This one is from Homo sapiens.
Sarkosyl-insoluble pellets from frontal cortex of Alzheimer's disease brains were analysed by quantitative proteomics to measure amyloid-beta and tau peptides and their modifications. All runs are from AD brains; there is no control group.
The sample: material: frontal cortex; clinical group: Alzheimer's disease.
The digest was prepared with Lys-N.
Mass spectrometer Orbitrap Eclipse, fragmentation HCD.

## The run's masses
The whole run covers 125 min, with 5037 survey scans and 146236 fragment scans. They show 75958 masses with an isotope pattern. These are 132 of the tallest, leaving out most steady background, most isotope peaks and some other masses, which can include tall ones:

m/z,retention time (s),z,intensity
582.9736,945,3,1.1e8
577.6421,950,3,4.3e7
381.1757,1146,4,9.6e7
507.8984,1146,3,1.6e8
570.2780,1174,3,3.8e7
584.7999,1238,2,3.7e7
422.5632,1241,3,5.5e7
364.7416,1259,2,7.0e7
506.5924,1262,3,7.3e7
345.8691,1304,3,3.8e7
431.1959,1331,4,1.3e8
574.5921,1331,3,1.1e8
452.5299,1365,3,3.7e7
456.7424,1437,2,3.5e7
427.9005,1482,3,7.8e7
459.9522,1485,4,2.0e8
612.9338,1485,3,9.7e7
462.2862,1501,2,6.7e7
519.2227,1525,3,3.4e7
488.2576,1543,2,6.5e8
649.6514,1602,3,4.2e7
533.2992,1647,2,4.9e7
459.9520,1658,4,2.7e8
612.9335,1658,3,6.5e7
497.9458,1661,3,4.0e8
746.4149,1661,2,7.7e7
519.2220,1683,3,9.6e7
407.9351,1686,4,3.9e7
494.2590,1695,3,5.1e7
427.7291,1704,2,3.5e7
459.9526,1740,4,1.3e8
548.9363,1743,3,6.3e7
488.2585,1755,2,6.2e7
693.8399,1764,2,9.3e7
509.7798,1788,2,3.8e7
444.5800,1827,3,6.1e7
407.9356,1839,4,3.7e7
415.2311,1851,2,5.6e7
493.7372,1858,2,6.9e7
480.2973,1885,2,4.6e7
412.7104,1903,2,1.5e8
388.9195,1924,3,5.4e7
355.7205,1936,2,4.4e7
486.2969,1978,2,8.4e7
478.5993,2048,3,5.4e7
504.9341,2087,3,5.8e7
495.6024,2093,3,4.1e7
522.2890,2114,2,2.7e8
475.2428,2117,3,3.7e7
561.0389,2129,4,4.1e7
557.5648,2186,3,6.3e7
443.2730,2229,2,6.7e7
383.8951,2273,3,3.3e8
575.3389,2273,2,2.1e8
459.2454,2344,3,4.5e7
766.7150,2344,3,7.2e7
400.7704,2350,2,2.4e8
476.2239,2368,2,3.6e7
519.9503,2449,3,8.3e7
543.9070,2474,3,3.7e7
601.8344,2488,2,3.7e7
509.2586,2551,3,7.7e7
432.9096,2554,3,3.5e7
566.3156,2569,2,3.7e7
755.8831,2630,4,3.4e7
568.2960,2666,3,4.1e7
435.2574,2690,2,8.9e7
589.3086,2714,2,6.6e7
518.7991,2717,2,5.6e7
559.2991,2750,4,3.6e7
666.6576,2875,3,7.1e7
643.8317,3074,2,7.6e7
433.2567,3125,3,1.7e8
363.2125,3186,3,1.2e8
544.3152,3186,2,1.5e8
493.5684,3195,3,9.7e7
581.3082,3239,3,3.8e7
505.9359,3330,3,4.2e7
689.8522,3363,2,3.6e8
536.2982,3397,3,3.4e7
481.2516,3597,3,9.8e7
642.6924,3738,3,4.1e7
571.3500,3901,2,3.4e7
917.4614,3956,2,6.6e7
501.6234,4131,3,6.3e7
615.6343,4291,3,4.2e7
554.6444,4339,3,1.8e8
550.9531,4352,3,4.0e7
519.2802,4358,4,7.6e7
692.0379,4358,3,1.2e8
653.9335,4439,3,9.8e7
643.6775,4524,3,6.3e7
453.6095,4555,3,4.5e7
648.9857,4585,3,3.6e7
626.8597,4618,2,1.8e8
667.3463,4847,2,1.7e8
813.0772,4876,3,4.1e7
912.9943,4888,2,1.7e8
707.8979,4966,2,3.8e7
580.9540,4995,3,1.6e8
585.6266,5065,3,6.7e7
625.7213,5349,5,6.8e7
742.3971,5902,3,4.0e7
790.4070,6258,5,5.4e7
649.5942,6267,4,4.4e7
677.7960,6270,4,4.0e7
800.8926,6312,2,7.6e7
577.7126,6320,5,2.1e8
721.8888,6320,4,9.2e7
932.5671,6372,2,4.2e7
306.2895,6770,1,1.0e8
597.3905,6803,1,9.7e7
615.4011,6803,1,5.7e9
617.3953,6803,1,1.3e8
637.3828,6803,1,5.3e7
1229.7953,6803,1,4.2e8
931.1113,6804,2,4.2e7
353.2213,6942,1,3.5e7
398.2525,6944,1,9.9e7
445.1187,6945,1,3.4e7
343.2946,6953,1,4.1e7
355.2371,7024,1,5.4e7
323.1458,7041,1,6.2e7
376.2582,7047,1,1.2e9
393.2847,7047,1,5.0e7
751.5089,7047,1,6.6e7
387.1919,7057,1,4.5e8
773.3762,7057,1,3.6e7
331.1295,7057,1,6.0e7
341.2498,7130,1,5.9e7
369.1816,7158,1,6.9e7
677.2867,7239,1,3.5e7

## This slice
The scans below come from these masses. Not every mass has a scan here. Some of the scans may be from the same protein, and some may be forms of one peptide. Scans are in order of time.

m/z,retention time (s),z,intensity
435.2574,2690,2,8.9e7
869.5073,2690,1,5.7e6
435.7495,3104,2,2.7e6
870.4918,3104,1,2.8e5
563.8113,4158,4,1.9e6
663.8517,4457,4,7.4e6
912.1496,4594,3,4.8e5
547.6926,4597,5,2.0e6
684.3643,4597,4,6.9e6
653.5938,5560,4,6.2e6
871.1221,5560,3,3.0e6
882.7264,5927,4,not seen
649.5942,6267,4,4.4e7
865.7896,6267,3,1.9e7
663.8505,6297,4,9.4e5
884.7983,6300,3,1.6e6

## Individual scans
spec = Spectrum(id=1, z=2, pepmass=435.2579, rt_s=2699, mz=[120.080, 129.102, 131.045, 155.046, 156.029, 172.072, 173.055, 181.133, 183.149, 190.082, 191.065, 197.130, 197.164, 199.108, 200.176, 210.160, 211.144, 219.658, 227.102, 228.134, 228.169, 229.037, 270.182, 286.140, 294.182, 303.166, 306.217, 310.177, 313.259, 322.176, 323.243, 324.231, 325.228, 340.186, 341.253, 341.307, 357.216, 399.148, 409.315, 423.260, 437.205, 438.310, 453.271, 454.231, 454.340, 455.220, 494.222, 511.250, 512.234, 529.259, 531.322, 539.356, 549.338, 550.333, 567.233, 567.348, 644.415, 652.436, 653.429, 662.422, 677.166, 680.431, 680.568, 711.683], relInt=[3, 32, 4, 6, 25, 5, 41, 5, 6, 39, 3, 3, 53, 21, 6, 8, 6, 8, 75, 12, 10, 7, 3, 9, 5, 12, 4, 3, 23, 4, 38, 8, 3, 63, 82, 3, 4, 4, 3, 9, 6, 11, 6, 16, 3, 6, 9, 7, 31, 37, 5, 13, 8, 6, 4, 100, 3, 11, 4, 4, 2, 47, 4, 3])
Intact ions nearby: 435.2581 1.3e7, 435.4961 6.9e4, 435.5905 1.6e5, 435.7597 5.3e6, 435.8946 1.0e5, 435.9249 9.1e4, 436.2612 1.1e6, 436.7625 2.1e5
Assignments: 567.348 [b5] | 341.253 [b3] | 227.102 [internal PE] | 340.186 [internal IPE] | 680.431 [b6] | 173.055 [y2-NH3] | 190.082 [y2] | 323.243 [b3-H2O] | 529.259 [y5] | 512.234 [y5-NH3] | 313.259 [a3] | 199.108 [internal PE-CO] | 454.231 [internal PELN] | 539.356 [a5] | 303.166 [y3] | 228.134 [internal LN] | 438.310 [b4] | 652.436 [a6] | 228.169 [b2] | 286.140 [y3-NH3] | 324.231 [b3-NH3] | 219.658 [b4++] | 549.338 [b5-H2O] | 210.160 [b2-H2O] | 511.250 [y5-H2O] | 453.271 [internal IPEL] | 200.176 [a2] | 211.144 [b2-NH3] | 172.072 [y2-H2O] | 322.176 [internal IPE-H2O] | 662.422 [b6-H2O]
Likeliest peptide: KVIPELNG
Chance of being right: 0.99
Protein: Glyceraldehyde-3-phosphate dehydrogenase (GAPDH, P04406)

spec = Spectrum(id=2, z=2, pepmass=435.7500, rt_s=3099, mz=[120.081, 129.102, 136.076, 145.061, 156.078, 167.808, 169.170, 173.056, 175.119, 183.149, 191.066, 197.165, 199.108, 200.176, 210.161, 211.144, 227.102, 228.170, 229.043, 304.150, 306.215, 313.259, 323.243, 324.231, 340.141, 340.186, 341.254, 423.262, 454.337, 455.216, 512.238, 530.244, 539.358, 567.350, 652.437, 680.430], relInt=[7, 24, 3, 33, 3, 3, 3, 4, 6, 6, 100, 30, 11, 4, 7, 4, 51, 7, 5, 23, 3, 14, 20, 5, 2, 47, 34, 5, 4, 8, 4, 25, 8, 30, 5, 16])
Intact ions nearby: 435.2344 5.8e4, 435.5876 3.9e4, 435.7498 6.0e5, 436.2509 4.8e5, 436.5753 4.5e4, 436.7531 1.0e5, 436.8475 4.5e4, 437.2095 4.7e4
Relative to scan 1, this peptide measures about 0.98 Da heavier. The peaks in common include that scan's b2, b3, b5 and b6. Moved by the same mass: scan 1's y2 to 191.066, y3 to 304.150, y5 to 530.244.
Assignments: 191.066 [y2] | 227.102 [internal PE] | 340.186 [internal IPE] | 341.254 [b3] | 567.350 [b5] | 530.244 [y5] | 304.150 [y3] | 323.243 [b3-H2O] | 680.430 [b6] | 313.259 [a3] | 199.108 [internal PE-CO] | 455.216 [internal PELN(+0.98)] | 539.358 [a5] | 210.161 [b2-H2O] | 228.170 [b2] | 652.437 [a6] | 324.231 [b3-NH3] | 211.144 [b2-NH3] | 173.056 [y2-H2O] | 200.176 [a2] | 512.238 [y5-H2O]
Likeliest peptide: KVIPELN(+0.98)G
Chance of being right: 0.98
Protein: Glyceraldehyde-3-phosphate dehydrogenase (GAPDH, P04406)

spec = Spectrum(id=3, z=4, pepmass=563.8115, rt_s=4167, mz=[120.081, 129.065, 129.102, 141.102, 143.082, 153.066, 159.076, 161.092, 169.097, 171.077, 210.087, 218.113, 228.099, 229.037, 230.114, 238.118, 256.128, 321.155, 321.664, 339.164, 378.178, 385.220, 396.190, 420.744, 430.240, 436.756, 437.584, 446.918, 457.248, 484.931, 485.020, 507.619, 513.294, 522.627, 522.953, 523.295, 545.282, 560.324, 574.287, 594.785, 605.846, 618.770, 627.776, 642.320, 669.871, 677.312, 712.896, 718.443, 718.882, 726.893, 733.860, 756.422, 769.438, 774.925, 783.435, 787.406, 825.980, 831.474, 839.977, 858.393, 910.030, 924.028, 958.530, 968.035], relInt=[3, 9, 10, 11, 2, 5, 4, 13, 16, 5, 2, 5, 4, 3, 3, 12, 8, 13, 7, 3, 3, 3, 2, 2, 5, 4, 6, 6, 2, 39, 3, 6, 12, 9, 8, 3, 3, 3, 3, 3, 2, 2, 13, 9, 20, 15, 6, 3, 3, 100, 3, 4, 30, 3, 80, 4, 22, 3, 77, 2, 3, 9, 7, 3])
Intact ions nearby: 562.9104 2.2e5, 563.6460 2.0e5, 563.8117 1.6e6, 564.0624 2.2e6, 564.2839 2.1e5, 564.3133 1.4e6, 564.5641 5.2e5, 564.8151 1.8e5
Assignments: 726.893 [b13++] | 783.435 [b14++] | 839.977 [b15++] | 484.931 [b13+++] | 669.871 [b12++] | 169.097 [b2-NH3] | 161.092 [y2] | 238.118 [internal PAS-H2O] | 141.102 [b3-H2O++] | 129.065 [internal GA] | 924.028 [b17++] | 522.627 [b14+++] | 256.128 [internal PAS] | 958.530 [b18-H2O++] | 446.918 [b12+++] | 218.113 [y3] | 159.076 [internal AS] | 756.422 [b6] | 574.287 [y7] | 774.925 [b14-NH3++] | 560.324 [b15+++] | 831.474 [b15-NH3++] | 230.114 [internal TGA] | 605.846 [b11++] | 143.082 [y2-H2O]
Likeliest peptide: GKLWRDGRGALQNIIPASTGAA
Chance of being right: 0.60
Next best: KLWRD(+57.02)GRGALQNIIPASTGAA 0.20

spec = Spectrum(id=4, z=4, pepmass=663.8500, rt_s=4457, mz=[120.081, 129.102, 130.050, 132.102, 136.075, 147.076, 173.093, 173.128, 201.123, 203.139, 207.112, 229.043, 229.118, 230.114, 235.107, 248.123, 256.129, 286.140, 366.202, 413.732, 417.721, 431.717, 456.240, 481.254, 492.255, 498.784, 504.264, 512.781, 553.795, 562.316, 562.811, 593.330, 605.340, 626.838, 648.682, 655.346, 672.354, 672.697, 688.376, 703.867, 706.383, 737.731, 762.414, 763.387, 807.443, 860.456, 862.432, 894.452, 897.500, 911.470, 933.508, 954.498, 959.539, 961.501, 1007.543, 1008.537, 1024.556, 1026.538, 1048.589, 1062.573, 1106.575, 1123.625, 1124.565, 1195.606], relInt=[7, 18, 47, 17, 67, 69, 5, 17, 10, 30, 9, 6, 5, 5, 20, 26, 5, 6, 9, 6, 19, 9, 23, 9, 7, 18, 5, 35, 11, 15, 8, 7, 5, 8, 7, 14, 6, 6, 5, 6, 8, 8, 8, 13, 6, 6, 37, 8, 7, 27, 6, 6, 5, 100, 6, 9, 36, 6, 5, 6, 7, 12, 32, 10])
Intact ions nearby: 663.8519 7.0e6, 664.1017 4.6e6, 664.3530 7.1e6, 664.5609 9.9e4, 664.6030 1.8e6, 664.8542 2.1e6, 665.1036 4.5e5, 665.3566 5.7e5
Assignments: 147.076 [y1] | 130.050 [y1-NH3] | 1024.556 [b9] | 512.781 [b9++] | 911.470 [b8] | 248.123 [y2] | 456.240 [b8++] | 562.316 [b10++] | 655.346 [b12++] | 1123.625 [b10] | 626.838 [b11++] | 894.452 [b8-NH3] | 120.081 [Imm-F] | 672.354 [y12++] | 286.140 [internal VEG] | 230.114 [y2-H2O] | 504.264 [b9-NH3++]
Likeliest peptide: KVIHDNFGIVEGLMTTVH(+57.02)AITATQ
Chance of being right: 0.30
Protein: Glyceraldehyde-3-phosphate dehydrogenase (GAPDH, P04406), if the peptide is right

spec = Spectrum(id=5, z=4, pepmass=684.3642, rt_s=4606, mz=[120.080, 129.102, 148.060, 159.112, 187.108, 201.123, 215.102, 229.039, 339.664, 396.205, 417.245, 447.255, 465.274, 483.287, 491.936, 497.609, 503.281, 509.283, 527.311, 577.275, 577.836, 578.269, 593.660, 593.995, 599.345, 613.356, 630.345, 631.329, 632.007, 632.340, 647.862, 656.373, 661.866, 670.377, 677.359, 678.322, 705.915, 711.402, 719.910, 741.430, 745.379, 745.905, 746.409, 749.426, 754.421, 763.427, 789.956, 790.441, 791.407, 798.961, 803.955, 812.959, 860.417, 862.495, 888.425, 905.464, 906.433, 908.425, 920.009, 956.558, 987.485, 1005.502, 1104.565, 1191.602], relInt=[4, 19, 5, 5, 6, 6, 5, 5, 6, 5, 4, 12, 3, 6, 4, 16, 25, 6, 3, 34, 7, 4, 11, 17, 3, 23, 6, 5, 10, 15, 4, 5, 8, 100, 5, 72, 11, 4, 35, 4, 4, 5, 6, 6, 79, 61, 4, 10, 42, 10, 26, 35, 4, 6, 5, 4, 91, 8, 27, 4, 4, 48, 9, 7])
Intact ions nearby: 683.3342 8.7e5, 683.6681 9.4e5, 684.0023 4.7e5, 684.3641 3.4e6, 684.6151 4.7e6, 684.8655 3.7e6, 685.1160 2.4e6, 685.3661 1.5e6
Assignments: 906.433 [y7] | 678.322 [y5] | 1005.502 [y8] | 791.407 [y6] | 577.275 [y4] | 1104.565 [y9] | 1191.602 [y10] | 339.664 [y5++] | 630.345 [b12++] | 396.205 [y6++] | 148.060 [y1] | 888.425 [y7-H2O] | 417.245 [y3] | 120.080 [Imm-F] | 987.485 [y8-H2O]
Likeliest peptide: GKLTGMAFRVPTANVSVVDLTC(+57.02)RLE
Chance of being right: 0.90
Protein: Glyceraldehyde-3-phosphate dehydrogenase (GAPDH, P04406)

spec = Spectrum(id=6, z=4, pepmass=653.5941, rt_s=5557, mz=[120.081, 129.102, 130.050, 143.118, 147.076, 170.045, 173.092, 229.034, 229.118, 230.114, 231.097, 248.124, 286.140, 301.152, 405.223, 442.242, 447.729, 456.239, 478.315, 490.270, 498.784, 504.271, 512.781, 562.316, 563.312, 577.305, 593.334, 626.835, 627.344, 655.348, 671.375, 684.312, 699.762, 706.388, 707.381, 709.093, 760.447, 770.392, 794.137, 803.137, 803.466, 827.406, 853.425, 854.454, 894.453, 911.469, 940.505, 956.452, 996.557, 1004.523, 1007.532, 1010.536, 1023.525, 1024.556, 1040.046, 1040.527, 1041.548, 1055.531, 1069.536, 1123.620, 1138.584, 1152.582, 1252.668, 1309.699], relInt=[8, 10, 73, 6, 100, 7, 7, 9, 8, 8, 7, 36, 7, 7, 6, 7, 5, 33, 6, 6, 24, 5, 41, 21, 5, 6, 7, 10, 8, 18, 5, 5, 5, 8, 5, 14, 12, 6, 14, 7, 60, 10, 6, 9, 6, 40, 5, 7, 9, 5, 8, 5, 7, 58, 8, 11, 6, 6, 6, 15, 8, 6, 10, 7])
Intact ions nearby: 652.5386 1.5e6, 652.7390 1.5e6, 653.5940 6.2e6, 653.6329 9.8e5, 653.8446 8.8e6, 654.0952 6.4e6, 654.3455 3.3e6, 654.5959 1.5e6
Assignments: 147.076 [y1] | 130.050 [y1-NH3] | 1024.556 [b9] | 512.781 [b9++] | 911.469 [b8] | 248.124 [y2] | 456.239 [b8++] | 562.316 [b10++] | 655.348 [b12++] | 1123.620 [b10] | 626.835 [b11++] | 827.406 [b15-NH3++] | 1252.668 [b11] | 854.454 [b7] | 996.557 [a9] | 120.081 [Imm-F] | 230.114 [y2-H2O] | 1007.532 [b9-NH3] | 229.118 [internal VE] | 1138.584 [b21-NH3++] | 1040.046 [b19++] | 231.097 [y2-NH3] | 1309.699 [b12] | 173.092 [internal TA] | 593.334 [b5] | 286.140 [internal VEG] | 301.152 [y3-H2O] | 478.315 [b4] | 894.453 [b8-NH3] | 1004.523 [b18++] | 447.729 [b8-NH3++] | 504.271 [b9-NH3++] | 707.381 [b6]
Likeliest peptide: KVIHDNFGIVEGLM(+15.99)TTVHAITATQ
Chance of being right: 0.99
Protein: Glyceraldehyde-3-phosphate dehydrogenase (GAPDH, P04406)

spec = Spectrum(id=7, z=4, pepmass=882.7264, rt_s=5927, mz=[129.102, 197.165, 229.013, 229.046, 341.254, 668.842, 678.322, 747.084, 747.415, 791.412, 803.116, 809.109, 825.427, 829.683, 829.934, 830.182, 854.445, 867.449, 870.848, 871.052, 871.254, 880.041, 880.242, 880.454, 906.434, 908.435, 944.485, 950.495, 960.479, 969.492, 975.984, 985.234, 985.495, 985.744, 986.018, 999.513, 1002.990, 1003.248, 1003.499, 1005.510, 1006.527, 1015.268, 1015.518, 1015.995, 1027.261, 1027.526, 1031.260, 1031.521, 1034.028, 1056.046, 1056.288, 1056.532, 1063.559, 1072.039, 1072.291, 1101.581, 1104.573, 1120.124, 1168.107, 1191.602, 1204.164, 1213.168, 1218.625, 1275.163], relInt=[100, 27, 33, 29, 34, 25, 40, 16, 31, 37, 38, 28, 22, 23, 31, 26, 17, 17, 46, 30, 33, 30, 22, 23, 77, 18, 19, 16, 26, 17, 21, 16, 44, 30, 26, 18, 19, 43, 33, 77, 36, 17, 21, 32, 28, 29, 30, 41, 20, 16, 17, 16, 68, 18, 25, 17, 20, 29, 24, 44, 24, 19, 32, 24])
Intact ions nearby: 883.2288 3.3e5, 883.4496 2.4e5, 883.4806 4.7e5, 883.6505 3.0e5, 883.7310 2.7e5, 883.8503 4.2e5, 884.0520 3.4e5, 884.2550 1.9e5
Relative to scan 5, this peptide measures about 793.45 Da heavier. Recurring here: scan 5's y5, y6, y7, y8, y9 and y10.
Assignments: 906.434 [y7] | 1005.510 [y8] | 1191.602 [y10] | 678.322 [y5] | 791.412 [y6] | 341.254 [b3] | 1218.625 [y22++] | 1275.163 [y23++] | 1204.164 [b23-NH3++] | 1168.107 [y21++] | 1104.573 [y9]
Likeliest peptide: KVIPELNGKLTGMAFRVPTANVSVVDLTC(+57.02)RLE
Chance of being right: 0.90
Protein: Glyceraldehyde-3-phosphate dehydrogenase (GAPDH, P04406)

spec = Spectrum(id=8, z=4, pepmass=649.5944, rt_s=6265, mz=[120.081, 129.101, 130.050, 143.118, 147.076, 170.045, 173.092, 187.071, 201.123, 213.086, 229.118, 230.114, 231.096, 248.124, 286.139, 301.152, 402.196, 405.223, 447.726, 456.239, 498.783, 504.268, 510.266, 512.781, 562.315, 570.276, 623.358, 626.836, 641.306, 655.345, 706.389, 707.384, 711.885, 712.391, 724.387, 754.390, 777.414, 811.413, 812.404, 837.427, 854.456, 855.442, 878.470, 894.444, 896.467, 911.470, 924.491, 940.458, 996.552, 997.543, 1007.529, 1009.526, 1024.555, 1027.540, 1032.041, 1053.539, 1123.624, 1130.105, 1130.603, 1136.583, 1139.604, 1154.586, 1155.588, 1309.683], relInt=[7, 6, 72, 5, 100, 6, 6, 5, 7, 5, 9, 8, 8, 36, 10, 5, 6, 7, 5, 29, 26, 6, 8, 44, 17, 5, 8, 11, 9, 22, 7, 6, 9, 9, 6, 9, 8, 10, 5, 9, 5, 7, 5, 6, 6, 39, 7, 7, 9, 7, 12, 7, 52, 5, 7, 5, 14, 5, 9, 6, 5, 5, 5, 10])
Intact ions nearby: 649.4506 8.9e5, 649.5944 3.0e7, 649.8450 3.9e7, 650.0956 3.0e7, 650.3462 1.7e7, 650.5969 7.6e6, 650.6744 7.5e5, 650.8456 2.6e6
Against scan 6, this peptide measures about 16.00 Da lighter. Recurring here: that scan's b9++, b10, b10++, b11++, b12, b12++, y1 and y2. Moved by the same mass, divided by the ion's charge: that scan's b19++ to 1032.041.
Assignments: 147.076 [y1] | 130.050 [y1-NH3] | 1024.555 [b9] | 512.781 [b9++] | 911.470 [b8] | 248.124 [y2] | 456.239 [b8++] | 655.345 [b12++] | 562.315 [b10++] | 1123.624 [b10] | 1007.529 [b9-NH3] | 626.836 [b11++] | 1309.683 [b12] | 286.139 [internal VEG] | 712.391 [b13++ iso1] | 711.885 [b13++] | 837.427 [b7-NH3] | 229.118 [internal VE] | 1130.603 [b21-H2O++ iso1] | 231.096 [y2-NH3] | 230.114 [y2-H2O] | 777.414 [b14++] | 120.081 [Imm-F] | 201.123 [internal TV] | 1032.041 [b19++] | 504.268 [b9-NH3++] | 707.384 [b6] | 894.444 [b8-NH3] | 402.196 [y4-H2O] | 173.092 [internal TA] | 854.456 [b7] | 301.152 [y3-H2O] | 447.726 [b8-NH3++] | 187.071 [internal EG] | 1155.588 [y11-H2O] | 1130.105 [b21-H2O++]
Likeliest peptide: KVIHDNFGIVEGLMTTVHAITATQ
Chance of being right: 0.99
Protein: Glyceraldehyde-3-phosphate dehydrogenase (GAPDH, P04406)

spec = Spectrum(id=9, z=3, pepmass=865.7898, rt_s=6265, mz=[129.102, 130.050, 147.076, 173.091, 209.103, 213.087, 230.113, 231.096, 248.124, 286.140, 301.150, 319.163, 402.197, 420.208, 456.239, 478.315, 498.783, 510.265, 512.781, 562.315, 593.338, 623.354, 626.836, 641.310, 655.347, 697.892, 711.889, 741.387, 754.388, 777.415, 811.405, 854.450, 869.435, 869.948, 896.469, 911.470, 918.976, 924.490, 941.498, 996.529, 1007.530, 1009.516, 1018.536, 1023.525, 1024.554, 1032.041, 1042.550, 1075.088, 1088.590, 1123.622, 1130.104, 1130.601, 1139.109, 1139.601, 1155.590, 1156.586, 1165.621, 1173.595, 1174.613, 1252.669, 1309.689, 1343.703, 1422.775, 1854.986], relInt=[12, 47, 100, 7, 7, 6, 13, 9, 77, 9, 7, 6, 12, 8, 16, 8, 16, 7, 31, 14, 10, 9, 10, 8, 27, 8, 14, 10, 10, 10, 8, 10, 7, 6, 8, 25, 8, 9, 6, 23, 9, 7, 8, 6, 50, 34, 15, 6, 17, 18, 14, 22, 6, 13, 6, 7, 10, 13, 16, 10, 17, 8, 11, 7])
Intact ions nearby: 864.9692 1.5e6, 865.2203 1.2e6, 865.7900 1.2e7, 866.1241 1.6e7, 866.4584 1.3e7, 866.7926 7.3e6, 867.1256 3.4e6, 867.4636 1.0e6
Same neutral mass as scan 8, at another charge and at about the same time. Shared peaks include scan 8's b11++, b12, b12++, b13++, b14++, b19++, y1 and y2.
Assignments: 147.076 [y1] | 248.124 [y2] | 1024.554 [b9] | 130.050 [y1-NH3] | 1032.041 [b19++] | 512.781 [b9++] | 655.347 [b12++] | 911.470 [b8] | 996.529 [b18++] | 1130.601 [b21-NH3++] | 1123.622 [b10] | 1088.590 [b20++] | 1309.689 [b12] | 456.239 [b8++] | 1174.613 [b22++] | 1042.550 [y10] | 562.315 [b10++] | 711.889 [b13++] | 1130.104 [b21-H2O++] | 230.113 [y2-H2O] | 1173.595 [y11] | 402.197 [y4-H2O] | 1422.775 [b13] | 741.387 [y7] | 1252.669 [b11] | 593.338 [b5] | 854.450 [b7] | 626.836 [b11++] | 777.415 [b14++] | 1165.621 [b22-H2O++] | 231.096 [y2-NH3] | 1007.530 [b9-NH3] | 286.140 [internal VEG] | 1343.703 [y13] | 420.208 [y4] | 918.976 [b17-H2O++] | 478.315 [b4] | 173.091 [internal TA] | 209.103 [internal HA] | 301.150 [y3-H2O] | 1854.986 [b17] | 1156.586 [y11-H2O iso1] | 1139.109 [b21++] | 941.498 [y9] | 1155.590 [y11-H2O] | 1023.525 [b19-NH3++] | 869.948 [b16-NH3++] | 319.163 [y3]
Likeliest peptide: KVIHDNFGIVEGLMTTVHAITATQ
Chance of being right: 0.99
Protein: Glyceraldehyde-3-phosphate dehydrogenase (GAPDH, P04406)

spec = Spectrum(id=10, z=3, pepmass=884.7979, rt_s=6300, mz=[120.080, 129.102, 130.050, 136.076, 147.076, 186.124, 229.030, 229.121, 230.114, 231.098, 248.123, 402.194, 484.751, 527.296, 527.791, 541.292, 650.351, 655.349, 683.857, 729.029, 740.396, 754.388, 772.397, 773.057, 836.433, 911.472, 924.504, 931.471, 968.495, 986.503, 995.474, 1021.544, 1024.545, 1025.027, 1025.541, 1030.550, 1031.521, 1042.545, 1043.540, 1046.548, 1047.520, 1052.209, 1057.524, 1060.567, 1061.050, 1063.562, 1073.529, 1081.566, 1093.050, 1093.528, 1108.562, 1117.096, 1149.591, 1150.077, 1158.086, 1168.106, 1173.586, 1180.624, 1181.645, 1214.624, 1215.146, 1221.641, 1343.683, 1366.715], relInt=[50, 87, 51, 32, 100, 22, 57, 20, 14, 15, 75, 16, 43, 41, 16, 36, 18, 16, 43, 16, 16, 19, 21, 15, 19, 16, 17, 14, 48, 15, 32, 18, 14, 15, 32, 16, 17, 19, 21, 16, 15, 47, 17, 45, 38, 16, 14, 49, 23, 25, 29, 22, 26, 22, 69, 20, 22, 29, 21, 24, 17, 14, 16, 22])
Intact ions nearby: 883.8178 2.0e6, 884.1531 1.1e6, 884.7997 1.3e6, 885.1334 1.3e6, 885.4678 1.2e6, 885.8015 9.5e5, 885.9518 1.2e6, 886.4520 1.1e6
Compared with scan 8, this peptide measures about 57.02 Da heavier. Recurring here: scan 8's y1 and y2. Moved by the same mass, divided by the ion's charge: that scan's b7 to 911.472, b8 to 968.495, b8++ to 484.751, b9 to 1081.566, b9++ to 541.292.
Assignments: 147.076 [y1] | 248.123 [y2] | 130.050 [y1-NH3] | 120.080 [Imm-F] | 1081.566 [b9] | 968.495 [b8] | 1060.567 [b19++] | 683.857 [b12++] | 484.751 [b8++] | 541.292 [b9++] | 1025.541 [y10-NH3] | 1108.562 [b20-NH3++] | 1180.624 [b10] | 1117.096 [b20++] | 186.124 [b1] | 1366.715 [b12] | 1173.586 [y11] | 1043.540 [y10 iso1] | 1042.545 [y10] | 650.351 [b5] | 740.396 [b13++] | 1063.562 [b9-H2O] | 655.349 [b11++] | 402.194 [y4-H2O] | 911.472 [b7] | 1343.683 [y13] | 231.098 [y2-NH3] | 1025.027 [b18++] | 230.114 [y2-H2O] | 1024.545 [y10-H2O]
Likeliest peptide: (+57.02)-KVIHDNFGIVEGLMTTVHAITATQ
Chance of being right: 0.55
Next best: KVIH(+57.02)DNFGIVEGLMTTVHAITATQ 0.20; KVIHD(+57.02)NFGIVEGLMTTVHAITATQ 0.10
Protein: Glyceraldehyde-3-phosphate dehydrogenase (GAPDH, P04406)

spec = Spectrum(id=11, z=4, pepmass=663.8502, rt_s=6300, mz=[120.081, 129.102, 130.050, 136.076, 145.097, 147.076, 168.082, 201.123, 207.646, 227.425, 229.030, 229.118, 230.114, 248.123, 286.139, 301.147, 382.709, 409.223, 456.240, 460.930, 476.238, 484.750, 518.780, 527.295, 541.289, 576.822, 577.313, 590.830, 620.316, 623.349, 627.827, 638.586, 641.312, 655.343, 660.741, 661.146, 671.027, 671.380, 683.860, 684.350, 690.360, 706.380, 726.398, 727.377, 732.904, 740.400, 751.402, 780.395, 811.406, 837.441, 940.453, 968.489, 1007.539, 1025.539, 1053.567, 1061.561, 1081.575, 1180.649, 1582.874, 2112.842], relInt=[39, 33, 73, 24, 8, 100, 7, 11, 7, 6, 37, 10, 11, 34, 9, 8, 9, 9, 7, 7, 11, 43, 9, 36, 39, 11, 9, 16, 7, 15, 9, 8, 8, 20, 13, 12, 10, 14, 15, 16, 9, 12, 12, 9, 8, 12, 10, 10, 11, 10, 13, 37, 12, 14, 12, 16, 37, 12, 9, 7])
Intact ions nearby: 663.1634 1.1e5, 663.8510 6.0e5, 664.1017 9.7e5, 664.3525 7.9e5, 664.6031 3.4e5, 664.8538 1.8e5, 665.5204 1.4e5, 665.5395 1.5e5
Assignments: 147.076 [y1] | 130.050 [y1-NH3] | 484.750 [b8++] | 541.289 [b9++] | 120.081 [Imm-F] | 968.489 [b8] | 1081.575 [b9] | 248.123 [y2] | 655.343 [b11++] | 590.830 [b10++] | 683.860 [b12++] | 1025.539 [y10-NH3] | 1180.649 [b10] | 740.400 [b13++] | 201.123 [internal TV] | 476.238 [b8-NH3++] | 230.114 [y2-H2O] | 229.118 [internal VE] | 286.139 [internal VEG] | 382.709 [b6++] | 301.147 [y3-H2O] | 456.240 [b7++]
Likeliest peptide: KVIH(+57.02)DNFGIVEGLMTTVHAITATQ
Chance of being right: 0.20
Next best: KVIHD(+57.02)NFGIVEGLMTTVHAITATQ 0.10; (+57.02)-KVIHDNFGIVEGLMTTVHAITATQ 0.05
Protein: Glyceraldehyde-3-phosphate dehydrogenase (GAPDH, P04406), if the peptide is right

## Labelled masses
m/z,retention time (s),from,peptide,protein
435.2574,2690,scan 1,KVIPELNG,GAPDH
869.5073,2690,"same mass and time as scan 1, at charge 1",KVIPELNG,GAPDH
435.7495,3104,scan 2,KVIPELN(+0.98)G,GAPDH
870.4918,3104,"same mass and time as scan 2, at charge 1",KVIPELN(+0.98)G,GAPDH
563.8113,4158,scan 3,GKLWRDGRGALQNIIPASTGAA (uncertain),-
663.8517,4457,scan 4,KVIHDNFGIVEGLMTTVH(+57.02)AITATQ (only a guess),"GAPDH, if the peptide is right"
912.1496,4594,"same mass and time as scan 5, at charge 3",GKLTGMAFRVPTANVSVVDLTC(+57.02)RLE,GAPDH
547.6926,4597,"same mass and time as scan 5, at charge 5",GKLTGMAFRVPTANVSVVDLTC(+57.02)RLE,GAPDH
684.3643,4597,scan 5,GKLTGMAFRVPTANVSVVDLTC(+57.02)RLE,GAPDH
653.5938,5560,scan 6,KVIHDNFGIVEGLM(+15.99)TTVHAITATQ,GAPDH
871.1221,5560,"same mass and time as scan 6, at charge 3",KVIHDNFGIVEGLM(+15.99)TTVHAITATQ,GAPDH
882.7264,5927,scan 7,KVIPELNGKLTGMAFRVPTANVSVVDLTC(+57.02)RLE,GAPDH
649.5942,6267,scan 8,KVIHDNFGIVEGLMTTVHAITATQ,GAPDH
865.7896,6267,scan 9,KVIHDNFGIVEGLMTTVHAITATQ,GAPDH
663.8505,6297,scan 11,KVIH(+57.02)DNFGIVEGLMTTVHAITATQ (only a guess),"GAPDH, if the peptide is right"
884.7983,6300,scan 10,(+57.02)-KVIHDNFGIVEGLMTTVHAITATQ (site uncertain),GAPDH

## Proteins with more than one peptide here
- Scans 1, 2, 5, 6, 7, 8, 9 and 10: 4 peptides of Glyceraldehyde-3-phosphate dehydrogenase (GAPDH, P04406). These scans cover residues 162-185 and 219-250 of its 335 residues. Scans 4 and 11 may belong here too.